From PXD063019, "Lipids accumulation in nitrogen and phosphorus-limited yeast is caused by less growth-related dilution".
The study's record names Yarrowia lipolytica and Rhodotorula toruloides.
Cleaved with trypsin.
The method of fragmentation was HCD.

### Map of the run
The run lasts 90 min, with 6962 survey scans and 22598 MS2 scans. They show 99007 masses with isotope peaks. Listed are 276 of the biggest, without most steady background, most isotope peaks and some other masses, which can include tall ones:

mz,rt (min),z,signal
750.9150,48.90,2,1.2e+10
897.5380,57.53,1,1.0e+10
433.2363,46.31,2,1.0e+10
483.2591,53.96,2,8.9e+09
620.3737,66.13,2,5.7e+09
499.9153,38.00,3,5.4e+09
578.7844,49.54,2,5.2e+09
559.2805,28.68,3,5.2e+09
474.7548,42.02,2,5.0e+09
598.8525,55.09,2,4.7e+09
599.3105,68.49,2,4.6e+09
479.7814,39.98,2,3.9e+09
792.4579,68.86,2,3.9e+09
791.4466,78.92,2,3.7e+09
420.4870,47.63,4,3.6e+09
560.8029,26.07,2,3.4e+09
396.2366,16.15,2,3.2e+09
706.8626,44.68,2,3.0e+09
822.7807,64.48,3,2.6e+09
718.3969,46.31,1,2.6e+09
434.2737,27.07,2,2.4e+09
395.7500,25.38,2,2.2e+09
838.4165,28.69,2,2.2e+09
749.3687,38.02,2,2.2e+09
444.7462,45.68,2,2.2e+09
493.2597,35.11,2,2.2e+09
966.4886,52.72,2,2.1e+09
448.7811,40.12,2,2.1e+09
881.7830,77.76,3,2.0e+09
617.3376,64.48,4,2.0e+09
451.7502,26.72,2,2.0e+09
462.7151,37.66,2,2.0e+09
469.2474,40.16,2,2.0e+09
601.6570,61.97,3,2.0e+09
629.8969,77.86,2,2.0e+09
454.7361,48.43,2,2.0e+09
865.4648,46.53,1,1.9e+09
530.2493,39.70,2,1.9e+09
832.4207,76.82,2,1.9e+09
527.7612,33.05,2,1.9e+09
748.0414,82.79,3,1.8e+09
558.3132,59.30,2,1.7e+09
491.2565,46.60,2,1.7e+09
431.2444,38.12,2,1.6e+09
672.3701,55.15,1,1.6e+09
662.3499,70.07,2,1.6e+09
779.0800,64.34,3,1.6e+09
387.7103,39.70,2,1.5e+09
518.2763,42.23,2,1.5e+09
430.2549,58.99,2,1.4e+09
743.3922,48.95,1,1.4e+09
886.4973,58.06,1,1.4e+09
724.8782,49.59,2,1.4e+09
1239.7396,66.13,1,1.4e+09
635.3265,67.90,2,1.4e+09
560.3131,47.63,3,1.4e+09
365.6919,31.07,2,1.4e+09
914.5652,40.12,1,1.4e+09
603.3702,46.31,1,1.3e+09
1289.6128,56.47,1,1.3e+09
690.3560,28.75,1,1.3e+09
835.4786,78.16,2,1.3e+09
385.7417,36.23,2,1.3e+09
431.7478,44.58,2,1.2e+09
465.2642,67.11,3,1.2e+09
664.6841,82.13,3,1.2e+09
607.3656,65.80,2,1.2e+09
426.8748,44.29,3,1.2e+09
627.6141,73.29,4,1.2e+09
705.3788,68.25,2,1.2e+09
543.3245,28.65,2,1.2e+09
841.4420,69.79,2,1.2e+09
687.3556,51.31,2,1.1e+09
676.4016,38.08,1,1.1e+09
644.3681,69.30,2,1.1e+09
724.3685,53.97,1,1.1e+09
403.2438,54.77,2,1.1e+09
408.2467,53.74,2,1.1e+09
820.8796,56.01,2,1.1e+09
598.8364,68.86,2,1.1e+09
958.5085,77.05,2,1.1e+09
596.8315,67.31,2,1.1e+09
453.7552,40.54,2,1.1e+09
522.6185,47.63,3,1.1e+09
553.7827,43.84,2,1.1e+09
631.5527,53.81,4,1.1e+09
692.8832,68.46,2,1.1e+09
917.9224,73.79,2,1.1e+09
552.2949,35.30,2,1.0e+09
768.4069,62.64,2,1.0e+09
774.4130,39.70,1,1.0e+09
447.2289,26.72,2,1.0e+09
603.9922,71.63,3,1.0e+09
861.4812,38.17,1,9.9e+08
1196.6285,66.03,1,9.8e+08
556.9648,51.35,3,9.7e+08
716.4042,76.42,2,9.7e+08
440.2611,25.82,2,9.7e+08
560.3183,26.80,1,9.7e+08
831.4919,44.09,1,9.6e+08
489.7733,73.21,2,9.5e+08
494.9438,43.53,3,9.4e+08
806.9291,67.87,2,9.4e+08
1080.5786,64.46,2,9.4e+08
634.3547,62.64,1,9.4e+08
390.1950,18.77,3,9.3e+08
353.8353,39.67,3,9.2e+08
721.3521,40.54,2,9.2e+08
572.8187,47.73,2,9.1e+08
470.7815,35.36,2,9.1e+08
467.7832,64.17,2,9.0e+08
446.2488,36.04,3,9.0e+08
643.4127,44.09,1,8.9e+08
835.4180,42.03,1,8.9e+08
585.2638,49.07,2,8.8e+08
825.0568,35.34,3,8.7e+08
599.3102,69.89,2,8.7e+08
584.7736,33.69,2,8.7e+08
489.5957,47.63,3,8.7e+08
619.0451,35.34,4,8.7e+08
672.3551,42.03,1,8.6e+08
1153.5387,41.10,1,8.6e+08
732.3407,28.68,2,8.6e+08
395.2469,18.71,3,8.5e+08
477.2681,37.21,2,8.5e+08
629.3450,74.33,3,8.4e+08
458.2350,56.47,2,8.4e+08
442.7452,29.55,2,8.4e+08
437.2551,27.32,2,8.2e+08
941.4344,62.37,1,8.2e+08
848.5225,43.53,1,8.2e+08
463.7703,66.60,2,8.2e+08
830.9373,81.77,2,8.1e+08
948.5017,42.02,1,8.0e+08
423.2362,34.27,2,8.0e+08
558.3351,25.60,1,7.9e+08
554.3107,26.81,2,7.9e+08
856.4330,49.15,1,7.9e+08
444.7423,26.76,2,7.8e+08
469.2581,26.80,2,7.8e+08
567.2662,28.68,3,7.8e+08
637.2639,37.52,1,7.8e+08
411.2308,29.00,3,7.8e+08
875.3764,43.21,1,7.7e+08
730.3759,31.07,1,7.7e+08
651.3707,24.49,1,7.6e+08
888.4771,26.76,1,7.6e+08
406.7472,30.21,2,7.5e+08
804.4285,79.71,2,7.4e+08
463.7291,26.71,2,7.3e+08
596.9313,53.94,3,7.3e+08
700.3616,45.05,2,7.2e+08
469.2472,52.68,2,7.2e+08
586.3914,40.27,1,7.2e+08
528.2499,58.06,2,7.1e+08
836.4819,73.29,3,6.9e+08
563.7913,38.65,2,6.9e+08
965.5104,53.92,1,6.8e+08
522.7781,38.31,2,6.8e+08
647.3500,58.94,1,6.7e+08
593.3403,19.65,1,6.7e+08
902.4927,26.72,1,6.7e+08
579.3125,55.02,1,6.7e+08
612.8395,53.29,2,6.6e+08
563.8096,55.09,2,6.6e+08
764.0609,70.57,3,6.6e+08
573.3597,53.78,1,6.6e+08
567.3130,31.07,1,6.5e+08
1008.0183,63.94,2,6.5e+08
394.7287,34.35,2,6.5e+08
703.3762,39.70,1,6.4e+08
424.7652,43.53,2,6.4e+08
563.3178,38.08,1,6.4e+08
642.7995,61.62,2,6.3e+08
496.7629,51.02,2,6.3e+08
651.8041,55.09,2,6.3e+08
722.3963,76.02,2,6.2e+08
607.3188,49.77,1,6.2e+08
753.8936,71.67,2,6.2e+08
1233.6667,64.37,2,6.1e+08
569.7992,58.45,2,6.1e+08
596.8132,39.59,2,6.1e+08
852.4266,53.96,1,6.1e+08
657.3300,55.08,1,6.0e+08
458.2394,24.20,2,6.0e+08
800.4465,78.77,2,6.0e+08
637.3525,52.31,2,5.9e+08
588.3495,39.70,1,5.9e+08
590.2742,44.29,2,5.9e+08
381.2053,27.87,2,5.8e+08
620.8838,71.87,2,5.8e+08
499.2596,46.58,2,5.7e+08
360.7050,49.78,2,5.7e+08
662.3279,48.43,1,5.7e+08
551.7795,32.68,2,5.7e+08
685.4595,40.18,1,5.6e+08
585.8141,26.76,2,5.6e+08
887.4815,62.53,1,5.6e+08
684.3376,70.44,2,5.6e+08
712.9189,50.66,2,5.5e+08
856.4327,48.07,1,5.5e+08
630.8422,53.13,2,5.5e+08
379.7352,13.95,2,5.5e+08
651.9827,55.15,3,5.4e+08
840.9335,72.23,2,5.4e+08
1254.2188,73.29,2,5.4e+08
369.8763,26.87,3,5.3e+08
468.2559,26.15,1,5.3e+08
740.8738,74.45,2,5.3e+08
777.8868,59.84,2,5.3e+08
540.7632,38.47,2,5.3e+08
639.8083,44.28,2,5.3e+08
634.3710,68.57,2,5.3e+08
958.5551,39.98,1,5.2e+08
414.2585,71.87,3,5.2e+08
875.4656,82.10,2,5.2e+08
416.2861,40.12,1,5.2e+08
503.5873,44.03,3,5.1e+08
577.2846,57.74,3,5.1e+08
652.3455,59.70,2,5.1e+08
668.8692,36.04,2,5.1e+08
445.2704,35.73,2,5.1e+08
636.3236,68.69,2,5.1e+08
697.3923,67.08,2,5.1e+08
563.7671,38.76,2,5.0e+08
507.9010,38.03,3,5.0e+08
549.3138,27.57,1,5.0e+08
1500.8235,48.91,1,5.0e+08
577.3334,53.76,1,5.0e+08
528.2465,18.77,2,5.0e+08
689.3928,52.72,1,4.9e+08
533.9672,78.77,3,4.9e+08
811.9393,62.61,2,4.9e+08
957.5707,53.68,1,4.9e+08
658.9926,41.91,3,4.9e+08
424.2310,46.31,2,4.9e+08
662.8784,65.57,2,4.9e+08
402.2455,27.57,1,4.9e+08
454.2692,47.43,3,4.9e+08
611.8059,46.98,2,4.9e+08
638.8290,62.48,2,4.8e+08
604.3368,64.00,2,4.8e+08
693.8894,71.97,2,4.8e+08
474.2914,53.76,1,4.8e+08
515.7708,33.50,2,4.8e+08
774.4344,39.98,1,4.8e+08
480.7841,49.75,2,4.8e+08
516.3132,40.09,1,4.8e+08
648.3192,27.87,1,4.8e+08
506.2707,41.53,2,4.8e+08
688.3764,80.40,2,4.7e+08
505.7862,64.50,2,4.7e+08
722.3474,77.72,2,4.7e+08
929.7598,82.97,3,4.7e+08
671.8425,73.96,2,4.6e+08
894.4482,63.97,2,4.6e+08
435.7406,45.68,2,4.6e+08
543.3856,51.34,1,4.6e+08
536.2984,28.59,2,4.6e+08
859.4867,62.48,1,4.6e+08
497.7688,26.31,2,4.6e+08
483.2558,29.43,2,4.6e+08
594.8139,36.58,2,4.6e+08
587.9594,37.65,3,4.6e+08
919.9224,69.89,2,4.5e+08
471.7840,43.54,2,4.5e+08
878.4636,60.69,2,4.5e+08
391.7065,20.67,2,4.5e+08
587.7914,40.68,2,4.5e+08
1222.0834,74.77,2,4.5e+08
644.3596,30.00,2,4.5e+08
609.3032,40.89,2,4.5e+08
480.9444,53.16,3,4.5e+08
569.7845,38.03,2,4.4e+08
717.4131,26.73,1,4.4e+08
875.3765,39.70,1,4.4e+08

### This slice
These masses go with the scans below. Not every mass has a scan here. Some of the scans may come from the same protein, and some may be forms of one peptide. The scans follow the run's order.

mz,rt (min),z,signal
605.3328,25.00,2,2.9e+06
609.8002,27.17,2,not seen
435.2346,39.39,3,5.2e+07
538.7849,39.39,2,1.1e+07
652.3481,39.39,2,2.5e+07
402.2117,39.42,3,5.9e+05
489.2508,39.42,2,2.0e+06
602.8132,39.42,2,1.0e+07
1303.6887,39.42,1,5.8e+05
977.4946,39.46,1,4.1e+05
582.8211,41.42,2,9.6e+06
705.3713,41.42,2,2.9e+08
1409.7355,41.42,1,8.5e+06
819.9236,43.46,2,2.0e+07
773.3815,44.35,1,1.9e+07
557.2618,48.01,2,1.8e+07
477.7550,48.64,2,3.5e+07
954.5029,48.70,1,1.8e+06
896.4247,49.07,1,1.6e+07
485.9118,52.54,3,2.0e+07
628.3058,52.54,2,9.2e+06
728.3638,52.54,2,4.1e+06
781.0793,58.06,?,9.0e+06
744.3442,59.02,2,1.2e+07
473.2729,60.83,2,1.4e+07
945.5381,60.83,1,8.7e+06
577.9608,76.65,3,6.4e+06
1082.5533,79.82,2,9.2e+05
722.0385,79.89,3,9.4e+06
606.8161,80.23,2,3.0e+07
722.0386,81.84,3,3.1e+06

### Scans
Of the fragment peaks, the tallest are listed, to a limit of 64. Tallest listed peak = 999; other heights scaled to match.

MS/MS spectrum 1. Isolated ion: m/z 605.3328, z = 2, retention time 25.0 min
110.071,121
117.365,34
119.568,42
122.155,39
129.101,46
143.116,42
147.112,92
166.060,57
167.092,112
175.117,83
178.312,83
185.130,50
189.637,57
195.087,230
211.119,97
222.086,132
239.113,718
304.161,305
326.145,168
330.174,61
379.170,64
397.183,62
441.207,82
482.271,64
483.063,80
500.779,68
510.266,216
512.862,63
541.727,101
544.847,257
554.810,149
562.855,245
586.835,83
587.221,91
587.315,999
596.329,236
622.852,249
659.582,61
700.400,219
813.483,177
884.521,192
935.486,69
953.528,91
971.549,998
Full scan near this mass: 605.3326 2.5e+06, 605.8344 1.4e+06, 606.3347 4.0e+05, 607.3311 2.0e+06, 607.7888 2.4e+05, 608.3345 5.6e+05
Suggested sequence: THSALLPSQQK
Est. probability: 99%
Source protein: Dolichyl-diphosphooligosaccharide--protein glycosyltransferase subunit 1 (FGENESH: predicted gene_3.69, A0A0K3CAT3)
Explained peaks: H immonium at 110.07; y1-H2O at 129.10; y1 at 147.11; a2 at 211.12; b2 at 239.11; b3 at 326.15; b4-H2O at 379.17; b4 at 397.18; int. PSQQ at 441.21; a5 at 482.27; b5 at 510.27; y10++ at 554.81; y5 at 587.32; parent-H2O++ at 596.33; y6 at 700.40; y7 at 813.48; y8 at 884.52; b9 at 935.49; y9-H2O at 953.53; y9 at 971.55

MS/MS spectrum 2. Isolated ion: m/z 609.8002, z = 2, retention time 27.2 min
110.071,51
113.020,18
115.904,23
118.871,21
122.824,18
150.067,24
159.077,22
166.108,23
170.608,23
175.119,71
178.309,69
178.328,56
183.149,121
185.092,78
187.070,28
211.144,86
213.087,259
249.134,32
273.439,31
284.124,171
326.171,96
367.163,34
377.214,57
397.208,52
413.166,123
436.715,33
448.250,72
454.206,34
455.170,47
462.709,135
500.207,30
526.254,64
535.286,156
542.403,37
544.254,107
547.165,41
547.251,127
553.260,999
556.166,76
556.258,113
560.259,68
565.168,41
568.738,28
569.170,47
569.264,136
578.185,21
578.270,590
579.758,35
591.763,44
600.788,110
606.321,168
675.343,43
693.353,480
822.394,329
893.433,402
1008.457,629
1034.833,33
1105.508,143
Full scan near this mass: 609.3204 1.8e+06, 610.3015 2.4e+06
Suggested sequence: LPDAESASATTR
Est. probability: 99%
Source protein: Protein transport protein SEC31 (AAT19DRAFT_12671, A0A2T0AGX2)
Explained peaks: int. SA at 159.08; y1 at 175.12; a2 at 183.15; int. PD-CO at 185.09; int. DA at 187.07; b2 at 211.14; int. PD at 213.09; int. PDA at 284.12; b3 at 326.17; y3 at 377.21; b4 at 397.21; int. PDAE at 413.17; y4 at 448.25; b5 at 526.25; y5 at 535.29; y11-H2O++ at 544.25; y11++ at 553.26; y6 at 606.32; y7-H2O at 675.34; y7 at 693.35; y8 at 822.39; y9 at 893.43; y10 at 1008.46; y11 at 1105.51

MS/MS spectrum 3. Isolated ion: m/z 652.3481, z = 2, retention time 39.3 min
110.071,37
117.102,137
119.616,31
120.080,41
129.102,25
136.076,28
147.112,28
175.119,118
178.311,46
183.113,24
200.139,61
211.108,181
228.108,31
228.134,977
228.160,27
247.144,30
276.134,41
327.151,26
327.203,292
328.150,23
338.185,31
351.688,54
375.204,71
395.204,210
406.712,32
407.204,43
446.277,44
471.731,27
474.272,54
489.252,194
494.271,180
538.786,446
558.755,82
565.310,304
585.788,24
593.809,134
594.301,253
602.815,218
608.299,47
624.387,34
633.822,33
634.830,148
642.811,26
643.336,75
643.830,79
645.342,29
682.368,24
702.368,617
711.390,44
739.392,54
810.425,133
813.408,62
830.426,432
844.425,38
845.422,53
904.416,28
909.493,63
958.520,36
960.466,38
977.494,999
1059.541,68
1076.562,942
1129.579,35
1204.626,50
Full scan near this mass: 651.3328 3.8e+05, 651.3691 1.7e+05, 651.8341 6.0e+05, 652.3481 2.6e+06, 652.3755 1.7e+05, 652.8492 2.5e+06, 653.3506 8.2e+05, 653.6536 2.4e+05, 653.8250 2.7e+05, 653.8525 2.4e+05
Suggested sequence: VQVFQHAVGYR
Est. probability: 99%
Source protein: Protein transport protein SEC31 (AAT19DRAFT_12671, A0A2T0AGX2)
Explained peaks: H immonium at 110.07; F immonium at 120.08; Y immonium at 136.08; y1 at 175.12; a2 at 200.14; b2-NH3 at 211.11; b2 at 228.13; int. VF at 247.14; int. FQ at 276.13; b3 at 327.20; y2 at 338.19; y6++ at 351.69; int. QVF at 375.20; y3 at 395.20; y7-NH3++ at 407.20; a4 at 446.28; b4 at 474.27; y8++ at 489.25; y4 at 494.27; y9++ at 538.79; y5 at 565.31; y10-NH3++ at 594.30; y10++ at 602.82; parent-NH3++ at 643.83; y6 at 702.37; a6 at 711.39; b6 at 739.39; b7 at 810.43; y7-NH3 at 813.41; y7 at 830.43; b8 at 909.49; y8-NH3 at 960.47; y8 at 977.49; y9-NH3 at 1059.54; y9 at 1076.56; b10 at 1129.58; y10 at 1204.63

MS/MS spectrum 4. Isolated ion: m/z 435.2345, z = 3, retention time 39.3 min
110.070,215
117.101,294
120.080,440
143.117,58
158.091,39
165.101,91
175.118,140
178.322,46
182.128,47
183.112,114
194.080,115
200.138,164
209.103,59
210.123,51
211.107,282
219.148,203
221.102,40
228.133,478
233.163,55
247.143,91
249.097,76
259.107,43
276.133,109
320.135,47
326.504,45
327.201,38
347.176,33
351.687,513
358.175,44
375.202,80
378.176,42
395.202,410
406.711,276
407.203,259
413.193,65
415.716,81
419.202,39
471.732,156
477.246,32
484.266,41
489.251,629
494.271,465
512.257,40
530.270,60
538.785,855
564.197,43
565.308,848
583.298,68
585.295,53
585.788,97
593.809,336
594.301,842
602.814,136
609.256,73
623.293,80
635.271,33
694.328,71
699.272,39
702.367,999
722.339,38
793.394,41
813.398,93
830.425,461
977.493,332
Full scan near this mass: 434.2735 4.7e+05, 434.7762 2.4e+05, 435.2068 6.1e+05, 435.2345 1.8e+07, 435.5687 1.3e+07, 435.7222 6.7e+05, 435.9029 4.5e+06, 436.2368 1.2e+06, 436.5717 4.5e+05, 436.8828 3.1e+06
Same neutral mass as scan 3, in a different charge state and at about the same time. Recurring here: scan 3's y5, y6, y6++, y7, y8, y8++, y9++ and y10++.
Suggested sequence: VQVFQHAVGYR
Est. probability: 99%
Source protein: Protein transport protein SEC31 (AAT19DRAFT_12671, A0A2T0AGX2)
Explained peaks: H immonium at 110.07; F immonium at 120.08; y1-NH3 at 158.09; y1 at 175.12; a2 at 200.14; int. HA at 209.10; b2-H2O at 210.12; b2-NH3 at 211.11; int. VF-CO at 219.15; b2 at 228.13; int. VF at 247.14; int. FQ at 276.13; y8+++ at 326.50; b3 at 327.20; y6++ at 351.69; int. QVF at 375.20; y3-NH3 at 378.18; y3 at 395.20; y7-NH3++ at 407.20; int. FQH at 413.19; y7++ at 415.72; y4-NH3 at 477.25; y8++ at 489.25; y4 at 494.27; int. VFQH at 512.26; y9-NH3++ at 530.27; y9++ at 538.79; y5 at 565.31; y10-NH3++ at 594.30; y10++ at 602.81; y6 at 702.37; b7-NH3 at 793.39; y7-NH3 at 813.40; y7 at 830.43; y8 at 977.49

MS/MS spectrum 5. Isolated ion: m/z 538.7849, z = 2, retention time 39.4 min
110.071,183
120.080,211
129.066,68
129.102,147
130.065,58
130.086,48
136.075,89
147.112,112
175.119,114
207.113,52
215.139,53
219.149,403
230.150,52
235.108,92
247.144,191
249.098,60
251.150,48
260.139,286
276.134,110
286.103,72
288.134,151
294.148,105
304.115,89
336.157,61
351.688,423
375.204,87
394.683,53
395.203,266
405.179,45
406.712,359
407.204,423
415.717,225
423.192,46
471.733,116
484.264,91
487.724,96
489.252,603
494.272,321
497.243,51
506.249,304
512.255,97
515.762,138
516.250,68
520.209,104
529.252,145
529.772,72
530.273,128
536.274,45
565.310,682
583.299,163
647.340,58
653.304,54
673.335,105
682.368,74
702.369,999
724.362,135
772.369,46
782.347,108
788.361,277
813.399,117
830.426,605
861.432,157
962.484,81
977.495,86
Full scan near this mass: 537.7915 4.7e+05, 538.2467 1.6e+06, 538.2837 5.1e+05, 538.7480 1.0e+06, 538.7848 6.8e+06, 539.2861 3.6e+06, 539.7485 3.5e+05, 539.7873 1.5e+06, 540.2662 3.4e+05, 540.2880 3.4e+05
Compared with scan 3, the neutral mass is about 227.13 Da lighter. The two peak together, so the shorter may have broken off the longer in the ion source. Recurring here: that scan's y3, y4, y5, y6, y6++, y7, y8 and y8++. Moved by the same mass: scan 3's b4 to 247.14 (b2 here), b7 to 583.30 (b5 here), b8 to 682.37 (b6 here).
Suggested sequence: VFQHAVGYR
Est. probability: 99%
Source protein: Protein transport protein SEC31 (AAT19DRAFT_12671, A0A2T0AGX2)
Explained peaks: H immonium at 110.07; F immonium at 120.08; Y immonium at 136.08; y1 at 175.12; a2 at 219.15; b2 at 247.14; int. FQ at 276.13; y6++ at 351.69; b3 at 375.20; y3 at 395.20; y7-NH3++ at 407.20; y7++ at 415.72; y8++ at 489.25; y4 at 494.27; parent-NH3++ at 530.27; y5 at 565.31; b5 at 583.30; b6 at 682.37; y6 at 702.37; y7-NH3 at 813.40; y7 at 830.43; y8 at 977.50

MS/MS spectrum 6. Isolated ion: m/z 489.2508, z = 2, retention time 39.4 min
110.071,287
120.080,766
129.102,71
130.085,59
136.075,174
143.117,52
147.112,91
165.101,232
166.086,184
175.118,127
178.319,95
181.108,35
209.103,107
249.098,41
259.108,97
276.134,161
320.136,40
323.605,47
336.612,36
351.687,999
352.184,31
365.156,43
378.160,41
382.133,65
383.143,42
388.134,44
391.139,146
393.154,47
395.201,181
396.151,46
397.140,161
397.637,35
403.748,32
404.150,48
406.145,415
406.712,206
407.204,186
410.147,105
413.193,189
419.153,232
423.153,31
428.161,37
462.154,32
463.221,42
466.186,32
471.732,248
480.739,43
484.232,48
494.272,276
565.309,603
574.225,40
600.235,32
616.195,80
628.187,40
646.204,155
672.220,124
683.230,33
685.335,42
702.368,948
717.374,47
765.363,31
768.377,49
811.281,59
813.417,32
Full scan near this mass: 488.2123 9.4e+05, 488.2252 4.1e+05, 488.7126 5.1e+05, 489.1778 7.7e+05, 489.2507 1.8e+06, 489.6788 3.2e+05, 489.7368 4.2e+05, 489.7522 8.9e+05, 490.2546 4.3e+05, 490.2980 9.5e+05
Against scan 5, this peptide measures about 99.07 Da lighter. Recurring here: that scan's y1, y3, y4, y5, y6 and y6++. Shifted by that mass: that scan's b3 to 276.13 (b2 here), b5 to 484.23 (b4 here).
Suggested sequence: FQHAVGYR
Est. probability: 98%
Source protein: Protein transport protein SEC31 (AAT19DRAFT_12671, A0A2T0AGX2)
Explained peaks: H immonium at 110.07; F immonium at 120.08; Y immonium at 136.08; y1 at 175.12; int. HA-CO at 181.11; int. HA at 209.10; b2-NH3 at 259.11; b2 at 276.13; y6++ at 351.69; y3 at 395.20; y7-NH3++ at 407.20; b3 at 413.19; parent-NH3++ at 480.74; b4 at 484.23; y4 at 494.27; y5 at 565.31; y6-NH3 at 685.34; y6 at 702.37

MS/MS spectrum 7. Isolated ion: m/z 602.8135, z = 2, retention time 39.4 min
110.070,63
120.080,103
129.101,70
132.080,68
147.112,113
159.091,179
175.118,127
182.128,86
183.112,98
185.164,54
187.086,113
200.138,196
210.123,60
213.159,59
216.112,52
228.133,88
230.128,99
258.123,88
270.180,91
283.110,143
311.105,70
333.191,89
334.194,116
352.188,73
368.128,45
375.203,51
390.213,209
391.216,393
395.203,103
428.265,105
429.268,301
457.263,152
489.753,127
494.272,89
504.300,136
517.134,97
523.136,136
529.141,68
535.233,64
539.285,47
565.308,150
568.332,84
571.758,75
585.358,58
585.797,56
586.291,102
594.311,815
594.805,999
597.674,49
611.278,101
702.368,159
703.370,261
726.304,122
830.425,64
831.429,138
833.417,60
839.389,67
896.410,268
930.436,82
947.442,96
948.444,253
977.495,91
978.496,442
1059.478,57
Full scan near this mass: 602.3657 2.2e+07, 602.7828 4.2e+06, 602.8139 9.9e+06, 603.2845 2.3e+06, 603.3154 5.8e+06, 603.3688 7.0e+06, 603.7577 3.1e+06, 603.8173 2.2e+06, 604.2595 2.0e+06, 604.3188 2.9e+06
Against scan 3, this peptide measures about 99.07 Da lighter. Shared peaks include scan 3's y1, y3, y4, y5, y6, y7 and y8. Moved by the same mass: scan 3's b3 to 228.13 (b2 here), b4 to 375.20 (b3 here).
Suggested sequence: QVFQHAVGYR
Est. probability: 95%
Source protein: Protein transport protein SEC31 (AAT19DRAFT_12671, A0A2T0AGX2)
Explained peaks: H immonium at 110.07; F immonium at 120.08; y1 at 175.12; a2 at 200.14; b2-H2O at 210.12; b2 at 228.13; b3 at 375.20; y3 at 395.20; y4 at 494.27; y5 at 565.31; y6 at 702.37; y7 at 830.43; y8 at 977.50

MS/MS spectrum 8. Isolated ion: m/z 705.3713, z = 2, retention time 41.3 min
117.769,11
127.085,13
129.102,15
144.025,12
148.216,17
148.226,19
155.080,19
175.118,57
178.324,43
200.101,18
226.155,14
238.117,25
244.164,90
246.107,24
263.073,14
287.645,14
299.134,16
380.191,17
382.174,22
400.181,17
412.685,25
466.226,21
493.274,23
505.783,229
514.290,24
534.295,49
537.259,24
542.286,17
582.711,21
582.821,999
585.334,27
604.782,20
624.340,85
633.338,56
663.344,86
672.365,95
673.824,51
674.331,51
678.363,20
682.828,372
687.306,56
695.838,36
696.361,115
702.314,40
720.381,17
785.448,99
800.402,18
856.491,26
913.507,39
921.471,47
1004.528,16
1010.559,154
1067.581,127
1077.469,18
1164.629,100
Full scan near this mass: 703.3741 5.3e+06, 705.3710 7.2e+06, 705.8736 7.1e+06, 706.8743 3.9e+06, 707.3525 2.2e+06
Suggested sequence: SGTPGPGALSAAAGAPK
Est. probability: 99%
Source protein: Protein transport protein SEC31 (AAT19DRAFT_12671, A0A2T0AGX2)
Explained peaks: int. PG-CO at 127.09; y1-H2O at 129.10; int. PG at 155.08; int. AAG at 200.10; y2-H2O at 226.16; y2 at 244.16; b3 at 246.11; int. PGPGA at 380.19; b5-H2O at 382.17; b5 at 400.18; int. PGPGAL at 493.27; y12++ at 505.78; y6 at 514.29; y13++ at 534.30; y14++ at 582.82; y7 at 585.33; y15-H2O++ at 624.34; y15++ at 633.34; y8 at 672.37; parent-H2O++ at 696.36; y9 at 785.45; y10 at 856.49; y11 at 913.51; y12 at 1010.56; y13 at 1067.58; y14 at 1164.63

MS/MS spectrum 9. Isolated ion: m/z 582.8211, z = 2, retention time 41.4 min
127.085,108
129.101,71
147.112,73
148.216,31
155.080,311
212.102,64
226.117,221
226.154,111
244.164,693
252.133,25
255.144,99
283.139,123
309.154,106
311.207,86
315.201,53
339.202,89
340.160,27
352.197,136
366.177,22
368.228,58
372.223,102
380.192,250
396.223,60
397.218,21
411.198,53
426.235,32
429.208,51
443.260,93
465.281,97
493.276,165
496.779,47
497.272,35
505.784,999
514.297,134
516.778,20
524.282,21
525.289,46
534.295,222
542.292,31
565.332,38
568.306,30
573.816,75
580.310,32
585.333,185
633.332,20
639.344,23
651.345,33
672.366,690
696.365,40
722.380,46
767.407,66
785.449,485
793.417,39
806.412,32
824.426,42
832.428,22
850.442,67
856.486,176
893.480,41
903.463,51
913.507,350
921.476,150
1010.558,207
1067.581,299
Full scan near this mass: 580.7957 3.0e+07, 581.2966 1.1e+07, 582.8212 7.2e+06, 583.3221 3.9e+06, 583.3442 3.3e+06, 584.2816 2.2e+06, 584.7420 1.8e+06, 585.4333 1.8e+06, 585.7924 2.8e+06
Compared with scan 8, the neutral mass is about 245.10 Da lighter. The two peak together, so the shorter may have broken off the longer in the ion source. The peaks in common include that scan's y8, y9, y10, y11, y12, y12++, y13 and y13++. Moved by the same mass: that scan's b5 to 155.08 (b2 here).
Suggested sequence: PGPGALSAAAGAPK
Est. probability: 99%
Source protein: Protein transport protein SEC31 (AAT19DRAFT_12671, A0A2T0AGX2)
Explained peaks: a2 at 127.09; y1-H2O at 129.10; y1 at 147.11; b2 at 155.08; int. GPG at 212.10; int. PGA at 226.12; y2-H2O at 226.15; y2 at 244.16; b3 at 252.13; int. GPGA at 283.14; b4 at 309.15; y3 at 315.20; int. PGAL at 339.20; a5 at 352.20; y4 at 372.22; b5 at 380.19; y5-NH3 at 426.24; y5 at 443.26; a6 at 465.28; b6 at 493.28; y12-H2O++ at 496.78; y6-NH3 at 497.27; y12++ at 505.78; y6 at 514.30; y13-H2O++ at 525.29; y13++ at 534.30; y7-NH3 at 568.31; parent-H2O++ at 573.82; b7 at 580.31; y7 at 585.33; b8-H2O at 633.33; b8 at 651.35; y8 at 672.37; b9 at 722.38; y9 at 785.45; b10 at 793.42; b11-H2O at 832.43; b11 at 850.44; y10 at 856.49; a12 at 893.48; b12-H2O at 903.46; y11 at 913.51; b12 at 921.48; y12 at 1010.56; y13 at 1067.58

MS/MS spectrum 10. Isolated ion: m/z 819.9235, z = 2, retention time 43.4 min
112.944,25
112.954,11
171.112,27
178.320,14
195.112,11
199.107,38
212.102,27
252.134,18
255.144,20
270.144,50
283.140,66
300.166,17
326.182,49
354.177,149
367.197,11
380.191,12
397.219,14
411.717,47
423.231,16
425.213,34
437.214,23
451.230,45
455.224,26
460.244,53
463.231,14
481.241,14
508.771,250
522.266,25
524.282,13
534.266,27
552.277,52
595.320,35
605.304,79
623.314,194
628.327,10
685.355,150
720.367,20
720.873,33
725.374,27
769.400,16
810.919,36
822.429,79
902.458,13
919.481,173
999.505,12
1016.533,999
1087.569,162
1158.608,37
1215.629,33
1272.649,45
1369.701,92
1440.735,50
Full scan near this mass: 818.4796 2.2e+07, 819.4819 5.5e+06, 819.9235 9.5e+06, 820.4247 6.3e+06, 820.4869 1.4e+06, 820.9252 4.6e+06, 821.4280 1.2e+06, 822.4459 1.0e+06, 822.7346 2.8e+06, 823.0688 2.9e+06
Suggested sequence: TPAPGGAAPPPPPMAGPR
Est. probability: 99%
Source protein: Protein transport protein SEC31 (AAT19DRAFT_12671, A0A2T0AGX2)
Explained peaks: a2 at 171.11; int. PP at 195.11; b2 at 199.11; int. PGG at 212.10; b3-H2O at 252.13; y2-NH3 at 255.14; b3 at 270.14; int. APGG at 283.14; int. PGGAA at 354.18; b4 at 367.20; int. PAPGG at 380.19; int. PAPGGA at 451.23; y9++ at 460.24; b6-H2O at 463.23; b6 at 481.24; y10++ at 508.77; a7 at 524.28; b7-H2O at 534.27; b7 at 552.28; a8 at 595.32; b8-H2O at 605.30; b8 at 623.31; y6 at 628.33; y15++ at 685.36; b9 at 720.37; y16++ at 720.87; y7 at 725.37; y17++ at 769.40; parent-H2O++ at 810.92; y8 at 822.43; y9-NH3 at 902.46; y9 at 919.48; y10-NH3 at 999.51; y10 at 1016.53; y11 at 1087.57; y12 at 1158.61; y13 at 1215.63; y14 at 1272.65; y15 at 1369.70; y16 at 1440.74

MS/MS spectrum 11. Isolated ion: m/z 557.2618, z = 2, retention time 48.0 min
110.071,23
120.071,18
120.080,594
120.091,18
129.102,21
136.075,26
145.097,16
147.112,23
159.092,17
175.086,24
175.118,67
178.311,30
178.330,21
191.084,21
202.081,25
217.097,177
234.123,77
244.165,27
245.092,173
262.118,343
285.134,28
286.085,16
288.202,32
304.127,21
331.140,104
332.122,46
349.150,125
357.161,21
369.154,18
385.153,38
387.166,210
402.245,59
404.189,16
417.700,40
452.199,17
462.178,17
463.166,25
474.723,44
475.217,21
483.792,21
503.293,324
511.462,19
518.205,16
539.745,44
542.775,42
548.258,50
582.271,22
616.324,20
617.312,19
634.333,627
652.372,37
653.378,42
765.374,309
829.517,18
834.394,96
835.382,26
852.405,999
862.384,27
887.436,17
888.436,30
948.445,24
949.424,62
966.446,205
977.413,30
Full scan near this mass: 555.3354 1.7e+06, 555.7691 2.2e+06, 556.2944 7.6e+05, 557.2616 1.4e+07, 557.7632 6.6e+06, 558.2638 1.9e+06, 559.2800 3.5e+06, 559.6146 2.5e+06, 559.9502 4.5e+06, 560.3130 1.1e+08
Suggested sequence: FNSMMTNLR
Est. probability: 99%
Source protein: BY PROTMAP: gi|472583352|gb|EMS20995.1| SNF3 family helicase/atpase [Rhodosporidium toruloides NP11] gi|647401772|emb|CDR48127.1| RHTO0S16e01838g1_1 [Rhodosporidium toruloides] (FGENESH: predicted gene_2.250, A0A0K3C9L0)
Explained peaks: F immonium at 120.08; y1 at 175.12; int. NS at 202.08; a2 at 234.12; b2-NH3 at 245.09; b2 at 262.12; y2 at 288.20; b3-H2O at 331.14; b3-NH3 at 332.12; b3 at 349.15; y3 at 402.25; y7-H2O++ at 417.70; b4-H2O at 462.18; b4-NH3 at 463.17; y8-H2O++ at 474.72; y8-NH3++ at 475.22; y4 at 503.29; parent-H2O++ at 548.26; y5-H2O at 616.32; y5-NH3 at 617.31; y5 at 634.33; y6 at 765.37; y7-H2O at 834.39; y7-NH3 at 835.38; y7 at 852.41; y8-H2O at 948.45; y8-NH3 at 949.42; y8 at 966.45

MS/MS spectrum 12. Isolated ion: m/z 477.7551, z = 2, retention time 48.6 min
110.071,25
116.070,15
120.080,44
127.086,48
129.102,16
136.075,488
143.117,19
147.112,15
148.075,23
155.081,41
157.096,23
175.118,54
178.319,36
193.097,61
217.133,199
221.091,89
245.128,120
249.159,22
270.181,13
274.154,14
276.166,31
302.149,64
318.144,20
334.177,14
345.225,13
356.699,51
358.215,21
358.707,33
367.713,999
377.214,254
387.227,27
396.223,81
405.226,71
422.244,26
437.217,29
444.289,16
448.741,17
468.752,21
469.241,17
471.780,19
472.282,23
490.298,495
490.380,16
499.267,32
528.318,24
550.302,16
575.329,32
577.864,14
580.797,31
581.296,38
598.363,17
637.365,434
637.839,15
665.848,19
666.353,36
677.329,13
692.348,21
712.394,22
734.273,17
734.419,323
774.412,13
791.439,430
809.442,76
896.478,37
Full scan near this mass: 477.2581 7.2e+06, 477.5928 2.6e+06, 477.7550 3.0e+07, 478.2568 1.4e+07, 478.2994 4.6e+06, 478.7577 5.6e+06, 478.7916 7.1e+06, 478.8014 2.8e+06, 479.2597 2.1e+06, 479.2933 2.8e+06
Suggested sequence: YGPFLTTR
Est. probability: 99%
Source protein: Proteophosphoglycan 5 (FGENESH: predicted gene_5.494, A0A0K3CDU3)
Explained peaks: F immonium at 120.08; int. GP-CO at 127.09; Y immonium at 136.08; int. GP at 155.08; y1 at 175.12; a2 at 193.10; int. PF-CO at 217.13; b2 at 221.09; int. PF at 245.13; y2 at 276.17; int. GPF at 302.15; b3 at 318.14; int. PFL at 358.22; y6-H2O++ at 358.71; y6++ at 367.71; y3 at 377.21; y7++ at 396.22; parent-H2O++ at 468.75; parent-NH3++ at 469.24; y4 at 490.30; y5 at 637.37; y6 at 734.42; y7-NH3 at 774.41; y7 at 791.44
Probably co-isolated: VGLYTSPHMVAVR [z=3] - b2 at 157.10; b3 at 270.18; y3 at 345.23; y4 at 444.29; y5 at 575.33; y6 at 712.39; y7 at 809.44; y8 at 896.48

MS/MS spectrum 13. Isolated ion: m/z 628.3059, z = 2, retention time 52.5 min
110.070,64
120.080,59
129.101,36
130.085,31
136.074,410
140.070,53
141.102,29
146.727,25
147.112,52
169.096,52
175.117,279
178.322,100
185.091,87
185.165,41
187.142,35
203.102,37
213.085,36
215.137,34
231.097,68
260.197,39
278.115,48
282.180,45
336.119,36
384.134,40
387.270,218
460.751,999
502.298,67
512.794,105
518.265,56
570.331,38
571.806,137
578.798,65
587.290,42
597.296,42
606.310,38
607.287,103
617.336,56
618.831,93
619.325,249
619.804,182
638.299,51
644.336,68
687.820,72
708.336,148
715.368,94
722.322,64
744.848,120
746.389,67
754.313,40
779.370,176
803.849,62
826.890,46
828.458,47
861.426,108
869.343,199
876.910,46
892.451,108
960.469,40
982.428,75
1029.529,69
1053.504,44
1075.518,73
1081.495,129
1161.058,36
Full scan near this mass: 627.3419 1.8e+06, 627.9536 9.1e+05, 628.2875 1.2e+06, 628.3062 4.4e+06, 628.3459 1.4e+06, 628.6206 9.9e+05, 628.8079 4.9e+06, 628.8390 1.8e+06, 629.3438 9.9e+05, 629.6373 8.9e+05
Suggested sequence: YGDFRDDIVR
Est. probability: 99%
Source protein: Phytanoyl-CoA dioxygenase (AAT19DRAFT_11964, A0A2T0AEV2)
Explained peaks: F immonium at 120.08; Y immonium at 136.07; y1 at 175.12; b3 at 336.12; y3 at 387.27; y7++ at 460.75; y4 at 502.30; y8++ at 518.27; b6 at 754.31; b7 at 869.34; b8 at 982.43; a9 at 1053.50; y9-NH3 at 1075.52; b9 at 1081.50

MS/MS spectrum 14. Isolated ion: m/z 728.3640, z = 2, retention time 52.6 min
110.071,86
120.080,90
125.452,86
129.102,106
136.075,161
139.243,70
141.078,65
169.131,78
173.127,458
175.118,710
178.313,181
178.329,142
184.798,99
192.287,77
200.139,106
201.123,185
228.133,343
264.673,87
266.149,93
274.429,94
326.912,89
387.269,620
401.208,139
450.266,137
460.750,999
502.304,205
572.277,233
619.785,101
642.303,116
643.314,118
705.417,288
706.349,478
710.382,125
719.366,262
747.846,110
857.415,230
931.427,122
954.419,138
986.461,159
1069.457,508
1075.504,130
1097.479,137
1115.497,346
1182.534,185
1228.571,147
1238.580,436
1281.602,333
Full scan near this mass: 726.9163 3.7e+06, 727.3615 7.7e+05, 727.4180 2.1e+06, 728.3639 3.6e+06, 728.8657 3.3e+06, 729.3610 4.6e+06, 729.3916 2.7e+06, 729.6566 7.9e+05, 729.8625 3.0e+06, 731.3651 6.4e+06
Compared with scan 13, the neutral mass is about 200.12 Da heavier. The two peak together, so the shorter may have broken off the longer in the ion source. The peaks in common include that scan's y1, y3 and y7++. Shifted by that mass: that scan's b6 to 954.42 (b8 here), b7 to 1069.46 (b9 here), b8 to 1182.53 (b10 here), b9 to 1281.60 (b11 here).
Suggested sequence: TVYGDFRDDIVR
Est. probability: 99%
Source protein: Phytanoyl-CoA dioxygenase (AAT19DRAFT_11964, A0A2T0AEV2)
Explained peaks: F immonium at 120.08; Y immonium at 136.08; a2 at 173.13; y1 at 175.12; b2 at 201.12; y3 at 387.27; y7++ at 460.75; y10-NH3++ at 619.79; parent-H2O++ at 719.37; b8 at 954.42; b9 at 1069.46; y9-NH3 at 1075.50; b10 at 1182.53; y10-NH3 at 1238.58; b11 at 1281.60

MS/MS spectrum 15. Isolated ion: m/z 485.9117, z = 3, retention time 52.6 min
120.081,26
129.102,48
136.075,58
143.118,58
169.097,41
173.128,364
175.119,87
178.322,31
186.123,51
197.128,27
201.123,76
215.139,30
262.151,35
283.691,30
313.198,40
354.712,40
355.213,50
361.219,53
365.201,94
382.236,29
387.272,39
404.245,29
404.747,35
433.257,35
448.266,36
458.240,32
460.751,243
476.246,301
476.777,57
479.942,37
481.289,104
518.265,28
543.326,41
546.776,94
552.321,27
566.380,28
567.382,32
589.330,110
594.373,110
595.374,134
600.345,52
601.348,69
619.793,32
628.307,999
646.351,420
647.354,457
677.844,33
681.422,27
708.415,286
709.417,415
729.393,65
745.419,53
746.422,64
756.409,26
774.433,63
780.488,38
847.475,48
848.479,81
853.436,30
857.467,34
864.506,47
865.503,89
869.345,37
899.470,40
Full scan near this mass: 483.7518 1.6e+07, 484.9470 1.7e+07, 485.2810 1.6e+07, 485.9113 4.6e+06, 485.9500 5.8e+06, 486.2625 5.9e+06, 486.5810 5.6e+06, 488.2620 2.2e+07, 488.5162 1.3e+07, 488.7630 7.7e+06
Same neutral mass as scan 14, at another charge and at about the same time. The peaks in common include that scan's b2, y1, y3 and y7++.
Suggested sequence: TVYGDFRDDIVR
Est. probability: 99%
Source protein: Phytanoyl-CoA dioxygenase (AAT19DRAFT_11964, A0A2T0AEV2)
Explained peaks: F immonium at 120.08; Y immonium at 136.08; a2 at 173.13; y1 at 175.12; b2 at 201.12; y3 at 387.27; y7++ at 460.75; y8++ at 518.27; y9++ at 546.78; y10-NH3++ at 619.79; y10++ at 628.31; y11++ at 677.84

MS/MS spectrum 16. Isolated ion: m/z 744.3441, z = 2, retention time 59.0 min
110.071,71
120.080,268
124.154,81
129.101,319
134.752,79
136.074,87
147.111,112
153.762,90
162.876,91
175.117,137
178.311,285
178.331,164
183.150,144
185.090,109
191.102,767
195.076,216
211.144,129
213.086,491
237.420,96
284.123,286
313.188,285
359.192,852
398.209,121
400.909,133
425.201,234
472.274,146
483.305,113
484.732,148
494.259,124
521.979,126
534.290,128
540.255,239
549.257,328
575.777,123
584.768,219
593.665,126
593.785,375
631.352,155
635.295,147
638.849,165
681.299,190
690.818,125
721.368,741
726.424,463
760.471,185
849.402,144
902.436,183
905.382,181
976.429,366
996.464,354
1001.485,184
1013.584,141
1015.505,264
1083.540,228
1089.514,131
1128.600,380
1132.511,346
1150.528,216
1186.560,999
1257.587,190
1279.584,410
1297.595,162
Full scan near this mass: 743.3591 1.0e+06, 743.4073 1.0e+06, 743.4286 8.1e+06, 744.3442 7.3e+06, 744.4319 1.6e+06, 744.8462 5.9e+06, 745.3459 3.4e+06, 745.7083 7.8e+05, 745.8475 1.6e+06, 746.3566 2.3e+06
Suggested sequence: ETAPLASHPDMFTA
Est. probability: 99%
Source protein: Glutathione hydrolase (FGENESH: predicted gene_11.133, A0A0K3CRJ7)
Explained peaks: H immonium at 110.07; F immonium at 120.08; int. PL-CO at 183.15; y2 at 191.10; int. PL at 211.14; b2-H2O at 213.09; b3-H2O at 284.12; b5-H2O at 494.26; b11++ at 575.78; y11-H2O++ at 584.77; y11++ at 593.79; y6 at 681.30; b13-H2O++ at 690.82; y8 at 905.38; y9 at 976.43; b10-H2O at 1001.49; y10 at 1089.51; b11-H2O at 1132.51; b11 at 1150.53; y11 at 1186.56; y12 at 1257.59; b12-H2O at 1279.58; b12 at 1297.60

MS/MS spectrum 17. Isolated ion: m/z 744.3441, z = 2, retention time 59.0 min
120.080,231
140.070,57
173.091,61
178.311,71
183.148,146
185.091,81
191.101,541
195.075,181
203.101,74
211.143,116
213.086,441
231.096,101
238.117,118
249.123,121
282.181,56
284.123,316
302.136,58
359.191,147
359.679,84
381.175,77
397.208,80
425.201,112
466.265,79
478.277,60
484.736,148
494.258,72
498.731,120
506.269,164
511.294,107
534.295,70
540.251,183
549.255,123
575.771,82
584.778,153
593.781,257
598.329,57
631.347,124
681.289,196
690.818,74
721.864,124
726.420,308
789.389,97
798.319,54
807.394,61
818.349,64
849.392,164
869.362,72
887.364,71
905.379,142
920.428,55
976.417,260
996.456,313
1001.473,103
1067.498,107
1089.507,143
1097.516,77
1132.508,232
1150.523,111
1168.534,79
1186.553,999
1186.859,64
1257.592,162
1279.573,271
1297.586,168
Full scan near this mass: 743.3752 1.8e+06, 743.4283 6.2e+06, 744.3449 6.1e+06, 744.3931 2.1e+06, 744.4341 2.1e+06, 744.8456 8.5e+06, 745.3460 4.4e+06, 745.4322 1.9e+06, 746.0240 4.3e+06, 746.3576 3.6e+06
Same precursor as scan 16 and at about the same time. Recurring here: that scan's y2, y6, y8, y9, y10, y11, y11++ and y12.
Suggested sequence: ETAPLASHPDMFTA
Est. probability: 99%
Source protein: Glutathione hydrolase (FGENESH: predicted gene_11.133, A0A0K3CRJ7)
Explained peaks: F immonium at 120.08; y2-H2O at 173.09; int. PL-CO at 183.15; y2 at 191.10; a2 at 203.10; int. PL at 211.14; b2-H2O at 213.09; b2 at 231.10; int. FT at 249.12; int. APL at 282.18; b3-H2O at 284.12; b3 at 302.14; b4-H2O at 381.18; b5-H2O at 494.26; int. PLASH at 506.27; y11-H2O++ at 584.78; y11++ at 593.78; y6 at 681.29; b13-H2O++ at 690.82; b8-H2O at 789.39; b8 at 807.39; y7 at 818.35; y8-H2O at 887.36; y8 at 905.38; y9 at 976.42; b10-H2O at 1001.47; y10 at 1089.51; b11-H2O at 1132.51; b11 at 1150.52; y11-H2O at 1168.53; y11 at 1186.55; y12 at 1257.59; b12-H2O at 1279.57; b12 at 1297.59

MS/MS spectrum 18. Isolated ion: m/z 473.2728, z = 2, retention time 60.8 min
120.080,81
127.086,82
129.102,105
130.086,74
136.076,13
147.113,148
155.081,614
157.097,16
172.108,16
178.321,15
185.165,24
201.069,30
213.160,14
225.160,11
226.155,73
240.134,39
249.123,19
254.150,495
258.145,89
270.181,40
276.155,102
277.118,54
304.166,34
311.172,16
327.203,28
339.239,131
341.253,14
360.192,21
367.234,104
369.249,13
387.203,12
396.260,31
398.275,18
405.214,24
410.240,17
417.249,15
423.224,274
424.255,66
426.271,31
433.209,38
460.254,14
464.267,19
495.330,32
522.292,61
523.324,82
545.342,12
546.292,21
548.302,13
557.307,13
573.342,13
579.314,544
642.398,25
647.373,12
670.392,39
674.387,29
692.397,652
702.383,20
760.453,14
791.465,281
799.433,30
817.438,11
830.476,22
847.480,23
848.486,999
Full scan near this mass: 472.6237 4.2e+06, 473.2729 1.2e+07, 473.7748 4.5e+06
Suggested sequence: PGVIGVFEK
Est. probability: 99%
Source protein: Phytanoyl-CoA dioxygenase (AAT19DRAFT_11964, A0A2T0AEV2)
Explained peaks: F immonium at 120.08; a2 at 127.09; y1-H2O at 129.10; y1-NH3 at 130.09; y1 at 147.11; b2 at 155.08; int. GV at 157.10; int. VI-CO at 185.17; int. VI at 213.16; a3 at 226.16; int. FE-CO at 249.12; b3 at 254.15; y2-H2O at 258.15; int. GVI at 270.18; y2 at 276.16; int. FE at 277.12; int. GVF at 304.17; int. GVIG at 327.20; a4 at 339.24; b4 at 367.23; int. VIGV at 369.25; a5 at 396.26; y3-H2O at 405.21; int. IGVF at 417.25; y3 at 423.22; b5 at 424.26; int. GVFE at 433.21; parent-H2O++ at 464.27; a6 at 495.33; y4 at 522.29; b6 at 523.32; y5 at 579.31; a7 at 642.40; b7 at 670.39; y6-H2O at 674.39; y6 at 692.40; y7 at 791.47; b8 at 799.43; y8-H2O at 830.48; y8 at 848.49

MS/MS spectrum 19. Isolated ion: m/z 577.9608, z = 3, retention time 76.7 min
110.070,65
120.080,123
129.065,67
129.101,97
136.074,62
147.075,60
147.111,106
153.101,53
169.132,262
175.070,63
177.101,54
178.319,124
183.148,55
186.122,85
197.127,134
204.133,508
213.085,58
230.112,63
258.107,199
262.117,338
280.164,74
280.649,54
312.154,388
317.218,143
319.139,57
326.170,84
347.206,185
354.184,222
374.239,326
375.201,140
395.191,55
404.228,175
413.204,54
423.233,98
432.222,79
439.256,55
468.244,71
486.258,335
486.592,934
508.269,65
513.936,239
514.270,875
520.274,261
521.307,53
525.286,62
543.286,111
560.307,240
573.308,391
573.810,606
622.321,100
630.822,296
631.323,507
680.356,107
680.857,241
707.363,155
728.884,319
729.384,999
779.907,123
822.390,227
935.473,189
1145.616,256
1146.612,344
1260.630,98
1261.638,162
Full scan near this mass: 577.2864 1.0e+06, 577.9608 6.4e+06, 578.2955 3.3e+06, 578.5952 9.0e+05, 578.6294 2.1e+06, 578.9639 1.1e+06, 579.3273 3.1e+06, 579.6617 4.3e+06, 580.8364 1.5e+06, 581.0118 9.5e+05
Suggested sequence: SSTPVDPLLDFHTFR
Est. probability: 99%
Source protein: Proteophosphoglycan 5 (FGENESH: predicted gene_5.494, A0A0K3CDU3)
Explained peaks: H immonium at 110.07; F immonium at 120.08; a2 at 147.08; b2 at 175.07; b3-H2O at 258.11; y4++ at 280.65; int. PVD at 312.15; int. DPL at 326.17; y5++ at 354.18; int. TPVD at 413.20; y3 at 423.23; int. DPLL at 439.26; y7++ at 468.24; y12+++ at 486.26; y9++ at 573.31; y10++ at 630.82; y11++ at 680.36; y5 at 707.36; y12++ at 728.88; y6 at 822.39; y7 at 935.47; y9 at 1145.62; y9 isotope at 1146.61; y10 at 1260.63

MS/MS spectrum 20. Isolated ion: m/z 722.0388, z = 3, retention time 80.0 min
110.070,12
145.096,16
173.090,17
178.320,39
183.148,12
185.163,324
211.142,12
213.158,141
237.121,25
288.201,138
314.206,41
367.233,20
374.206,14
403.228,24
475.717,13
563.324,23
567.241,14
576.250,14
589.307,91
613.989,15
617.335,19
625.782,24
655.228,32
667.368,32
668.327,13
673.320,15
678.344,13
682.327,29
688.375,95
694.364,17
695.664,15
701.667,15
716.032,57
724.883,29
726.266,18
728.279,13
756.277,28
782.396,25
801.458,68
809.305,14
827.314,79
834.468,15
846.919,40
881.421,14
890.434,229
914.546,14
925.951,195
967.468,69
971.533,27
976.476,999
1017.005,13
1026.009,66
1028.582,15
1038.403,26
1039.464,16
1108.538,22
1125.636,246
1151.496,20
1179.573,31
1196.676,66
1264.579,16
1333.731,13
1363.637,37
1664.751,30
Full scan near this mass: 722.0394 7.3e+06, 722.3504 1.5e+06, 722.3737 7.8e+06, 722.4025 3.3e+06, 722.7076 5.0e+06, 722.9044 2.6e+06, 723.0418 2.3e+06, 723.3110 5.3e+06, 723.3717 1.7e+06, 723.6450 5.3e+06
Suggested sequence: LVTASEDDHAPNLLVWDLR
Est. probability: 99%
Source protein: Protein transport protein SEC31 (AAT19DRAFT_12671, A0A2T0AGX2)
Explained peaks: H immonium at 110.07; int. TA-CO at 145.10; int. TA at 173.09; a2 at 185.16; b2 at 213.16; y2 at 288.20; b3 at 314.21; b4-H2O at 367.23; y3 at 403.23; b9-H2O++ at 475.72; y9++ at 563.32; y4 at 589.31; b12++ at 625.78; y11++ at 667.37; b13-H2O++ at 673.32; b13++ at 682.33; y5 at 688.38; parent-H2O+++ at 716.03; y12++ at 724.88; y13++ at 782.40; y6 at 801.46; y14++ at 846.92; y15-H2O++ at 881.42; y15++ at 890.43; y7 at 914.55; y16++ at 925.95; y17-H2O++ at 967.47; y17++ at 976.48; y18-H2O++ at 1017.01; y18++ at 1026.01; y8 at 1028.58; b10 at 1039.46; y9 at 1125.64; y10 at 1196.68; y11 at 1333.73; b13 at 1363.64

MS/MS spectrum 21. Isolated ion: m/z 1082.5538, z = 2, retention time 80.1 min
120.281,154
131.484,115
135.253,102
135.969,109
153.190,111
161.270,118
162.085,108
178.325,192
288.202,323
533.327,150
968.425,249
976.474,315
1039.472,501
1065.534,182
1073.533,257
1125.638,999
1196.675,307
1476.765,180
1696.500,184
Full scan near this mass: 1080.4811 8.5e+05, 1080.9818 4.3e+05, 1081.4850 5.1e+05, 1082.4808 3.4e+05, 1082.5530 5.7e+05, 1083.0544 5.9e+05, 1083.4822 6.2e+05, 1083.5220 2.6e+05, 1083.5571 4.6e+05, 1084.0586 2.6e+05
Same neutral mass as scan 20, in a different charge state and at about the same time. Shared peaks include that scan's b10, y2, y9, y10 and y17++.
Suggested sequence: LVTASEDDHAPNLLVWDLR
Est. probability: 60%
Other contenders: anything else, 40%
Source protein: Protein transport protein SEC31 (AAT19DRAFT_12671, A0A2T0AGX2), if the peptide is right
Explained peaks: y2 at 288.20; b9 at 968.43; y17++ at 976.47; b10 at 1039.47; y9 at 1125.64; y10 at 1196.68

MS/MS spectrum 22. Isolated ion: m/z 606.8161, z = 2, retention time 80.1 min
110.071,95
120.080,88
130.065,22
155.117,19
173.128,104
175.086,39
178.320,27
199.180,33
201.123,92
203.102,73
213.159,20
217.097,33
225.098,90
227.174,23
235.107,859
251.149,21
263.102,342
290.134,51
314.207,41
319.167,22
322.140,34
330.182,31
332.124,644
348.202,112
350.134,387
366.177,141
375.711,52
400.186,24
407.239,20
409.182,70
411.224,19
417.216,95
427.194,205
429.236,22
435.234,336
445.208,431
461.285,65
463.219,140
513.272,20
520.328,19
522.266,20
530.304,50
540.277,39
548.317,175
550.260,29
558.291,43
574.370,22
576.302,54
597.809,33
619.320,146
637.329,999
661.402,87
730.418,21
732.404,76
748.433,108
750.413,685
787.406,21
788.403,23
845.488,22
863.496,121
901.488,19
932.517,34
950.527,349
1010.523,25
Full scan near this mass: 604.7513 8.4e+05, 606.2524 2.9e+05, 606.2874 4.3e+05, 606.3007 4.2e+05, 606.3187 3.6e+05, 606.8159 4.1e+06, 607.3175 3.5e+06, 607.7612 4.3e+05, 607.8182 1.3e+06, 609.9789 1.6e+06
Suggested sequence: DFSILPLHSPS
Est. probability: 99%
Source protein: RHTO0S01e03752g1_1 (RHTO0S_01e03752g, A0A061AER3)
Explained peaks: H immonium at 110.07; F immonium at 120.08; int. SI-CO at 173.13; int. IL-CO at 199.18; int. SI at 201.12; y2 at 203.10; int. HS at 225.10; int. IL at 227.17; a2 at 235.11; int. LH at 251.15; b2 at 263.10; y3 at 290.13; int. SIL at 314.21; y6++ at 319.17; a3 at 322.14; b3-H2O at 332.12; int. PLH at 348.20; b3 at 350.13; y7++ at 375.71; y4-H2O at 409.18; y4 at 427.19; int. PLHS at 435.23; b4-H2O at 445.21; int. LPLH at 461.29; b4 at 463.22; y5-H2O at 522.27; y5 at 540.28; b5-H2O at 558.29; b5 at 576.30; parent-H2O++ at 597.81; y6-H2O at 619.32; y6 at 637.33; y7-H2O at 732.40; y7 at 750.41; y8-H2O at 845.49; y8 at 863.50; y9-H2O at 932.52; y9 at 950.53; b9 at 1010.52

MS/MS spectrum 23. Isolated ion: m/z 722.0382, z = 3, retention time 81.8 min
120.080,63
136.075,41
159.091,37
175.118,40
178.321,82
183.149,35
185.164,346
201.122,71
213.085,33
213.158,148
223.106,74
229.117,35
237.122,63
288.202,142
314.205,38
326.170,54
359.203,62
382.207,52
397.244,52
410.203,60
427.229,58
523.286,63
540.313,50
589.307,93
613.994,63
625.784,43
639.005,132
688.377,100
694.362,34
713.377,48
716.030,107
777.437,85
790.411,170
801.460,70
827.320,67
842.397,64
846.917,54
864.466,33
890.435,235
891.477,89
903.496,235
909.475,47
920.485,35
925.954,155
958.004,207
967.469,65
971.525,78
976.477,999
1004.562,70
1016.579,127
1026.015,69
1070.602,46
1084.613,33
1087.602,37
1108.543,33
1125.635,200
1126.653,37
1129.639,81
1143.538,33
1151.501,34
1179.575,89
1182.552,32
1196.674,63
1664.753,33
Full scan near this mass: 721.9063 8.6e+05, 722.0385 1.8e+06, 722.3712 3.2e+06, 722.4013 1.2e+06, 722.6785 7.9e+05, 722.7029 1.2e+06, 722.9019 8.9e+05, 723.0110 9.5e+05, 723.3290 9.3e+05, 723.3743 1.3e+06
Same precursor as scan 20, but 2 min later. Shared peaks include that scan's y6, y9, y10, y14++, y15++, y16++, y17++ and y18++.
Suggested sequence: LVTASEDDHAPNLLVWDLR
Est. probability: 99%
Source protein: Protein transport protein SEC31 (AAT19DRAFT_12671, A0A2T0AGX2)
Explained peaks: W immonium at 159.09; y1 at 175.12; a2 at 185.16; int. VT at 201.12; b2 at 213.16; int. DL at 229.12; y2 at 288.20; b3 at 314.21; y4 at 589.31; b12++ at 625.78; y5 at 688.38; parent-H2O+++ at 716.03; y6 at 801.46; y14++ at 846.92; y15++ at 890.44; y16++ at 925.95; y17-H2O++ at 967.47; y17++ at 976.48; y18++ at 1026.02; y9 at 1125.64; y10 at 1196.67

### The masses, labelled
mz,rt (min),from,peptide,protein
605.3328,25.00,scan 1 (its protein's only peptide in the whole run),THSALLPSQQK,Dolichyl-diphosphooligosaccharide--protein glycosyltransferase subunit 1 (A0A0K3CAT3) (rests on one peptide)
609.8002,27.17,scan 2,LPDAESASATTR,Protein transport protein SEC31 (A0A2T0AGX2)
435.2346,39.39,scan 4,VQVFQHAVGYR,Protein transport protein SEC31 (A0A2T0AGX2)
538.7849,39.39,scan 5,VFQHAVGYR,Protein transport protein SEC31 (A0A2T0AGX2)
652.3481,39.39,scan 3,VQVFQHAVGYR,Protein transport protein SEC31 (A0A2T0AGX2)
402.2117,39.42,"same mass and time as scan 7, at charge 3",QVFQHAVGYR,Protein transport protein SEC31 (A0A2T0AGX2)
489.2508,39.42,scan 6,FQHAVGYR,Protein transport protein SEC31 (A0A2T0AGX2)
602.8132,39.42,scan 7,QVFQHAVGYR,Protein transport protein SEC31 (A0A2T0AGX2)
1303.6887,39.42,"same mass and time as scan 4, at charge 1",VQVFQHAVGYR,Protein transport protein SEC31 (A0A2T0AGX2)
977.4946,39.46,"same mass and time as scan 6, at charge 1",FQHAVGYR,Protein transport protein SEC31 (A0A2T0AGX2)
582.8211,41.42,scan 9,PGPGALSAAAGAPK,Protein transport protein SEC31 (A0A2T0AGX2)
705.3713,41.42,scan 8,SGTPGPGALSAAAGAPK,Protein transport protein SEC31 (A0A2T0AGX2)
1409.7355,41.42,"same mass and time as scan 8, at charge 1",SGTPGPGALSAAAGAPK,Protein transport protein SEC31 (A0A2T0AGX2)
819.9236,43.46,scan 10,TPAPGGAAPPPPPMAGPR,Protein transport protein SEC31 (A0A2T0AGX2)
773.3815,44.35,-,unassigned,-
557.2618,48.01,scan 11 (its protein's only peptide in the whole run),FNSMMTNLR,BY PROTMAP: gi|472583352|gb|EMS20995.1| SNF3 family helicase/atpase [Rhodosporidium toruloides NP11] gi|647401772|emb|CDR48127.1| RHTO0S16e01838g1_1 [Rhodosporidium toruloides] (A0A0K3C9L0) (rests on one peptide)
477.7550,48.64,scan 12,YGPFLTTR,Proteophosphoglycan 5 (A0A0K3CDU3)
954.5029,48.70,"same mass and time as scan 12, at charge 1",YGPFLTTR,Proteophosphoglycan 5 (A0A0K3CDU3)
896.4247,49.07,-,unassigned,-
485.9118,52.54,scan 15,TVYGDFRDDIVR,Phytanoyl-CoA dioxygenase (A0A2T0AEV2)
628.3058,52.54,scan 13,YGDFRDDIVR,Phytanoyl-CoA dioxygenase (A0A2T0AEV2)
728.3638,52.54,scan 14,TVYGDFRDDIVR,Phytanoyl-CoA dioxygenase (A0A2T0AEV2)
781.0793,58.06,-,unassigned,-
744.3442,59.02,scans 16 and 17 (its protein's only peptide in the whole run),ETAPLASHPDMFTA,Glutathione hydrolase (A0A0K3CRJ7) (rests on one peptide)
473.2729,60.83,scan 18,PGVIGVFEK,Phytanoyl-CoA dioxygenase (A0A2T0AEV2)
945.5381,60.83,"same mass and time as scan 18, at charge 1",PGVIGVFEK,Phytanoyl-CoA dioxygenase (A0A2T0AEV2)
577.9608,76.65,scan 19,SSTPVDPLLDFHTFR,Proteophosphoglycan 5 (A0A0K3CDU3)
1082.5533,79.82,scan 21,LVTASEDDHAPNLLVWDLR (uncertain),"Protein transport protein SEC31 (A0A2T0AGX2), if the peptide is right"
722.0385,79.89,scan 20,LVTASEDDHAPNLLVWDLR,Protein transport protein SEC31 (A0A2T0AGX2)
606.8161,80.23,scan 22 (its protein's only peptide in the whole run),DFSILPLHSPS,RHTO0S01e03752g1_1 (A0A061AER3) (rests on one peptide)
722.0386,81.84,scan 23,LVTASEDDHAPNLLVWDLR,Protein transport protein SEC31 (A0A2T0AGX2)

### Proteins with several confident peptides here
- Scans 2, 3, 4, 5, 6, 7, 8, 9, 10, 20 and 23: 9 peptides of Protein transport protein SEC31 (AAT19DRAFT_12671, A0A2T0AGX2). These scans cover residues 265-283, 867-878, 893-903, 1207-1223 and 1263-1280 of its 1681 residues. Scan 21 may belong here too.
- Scans 12 and 19: 2 peptides of Proteophosphoglycan 5 (FGENESH: predicted gene_5.494, A0A0K3CDU3). These scans cover residues 185-199 and 345-352 of its 704 residues.
- Scans 13, 14, 15 and 18: 3 peptides of Phytanoyl-CoA dioxygenase (AAT19DRAFT_11964, A0A2T0AEV2). These scans cover residues 76-87 and 160-168 of its 392 residues.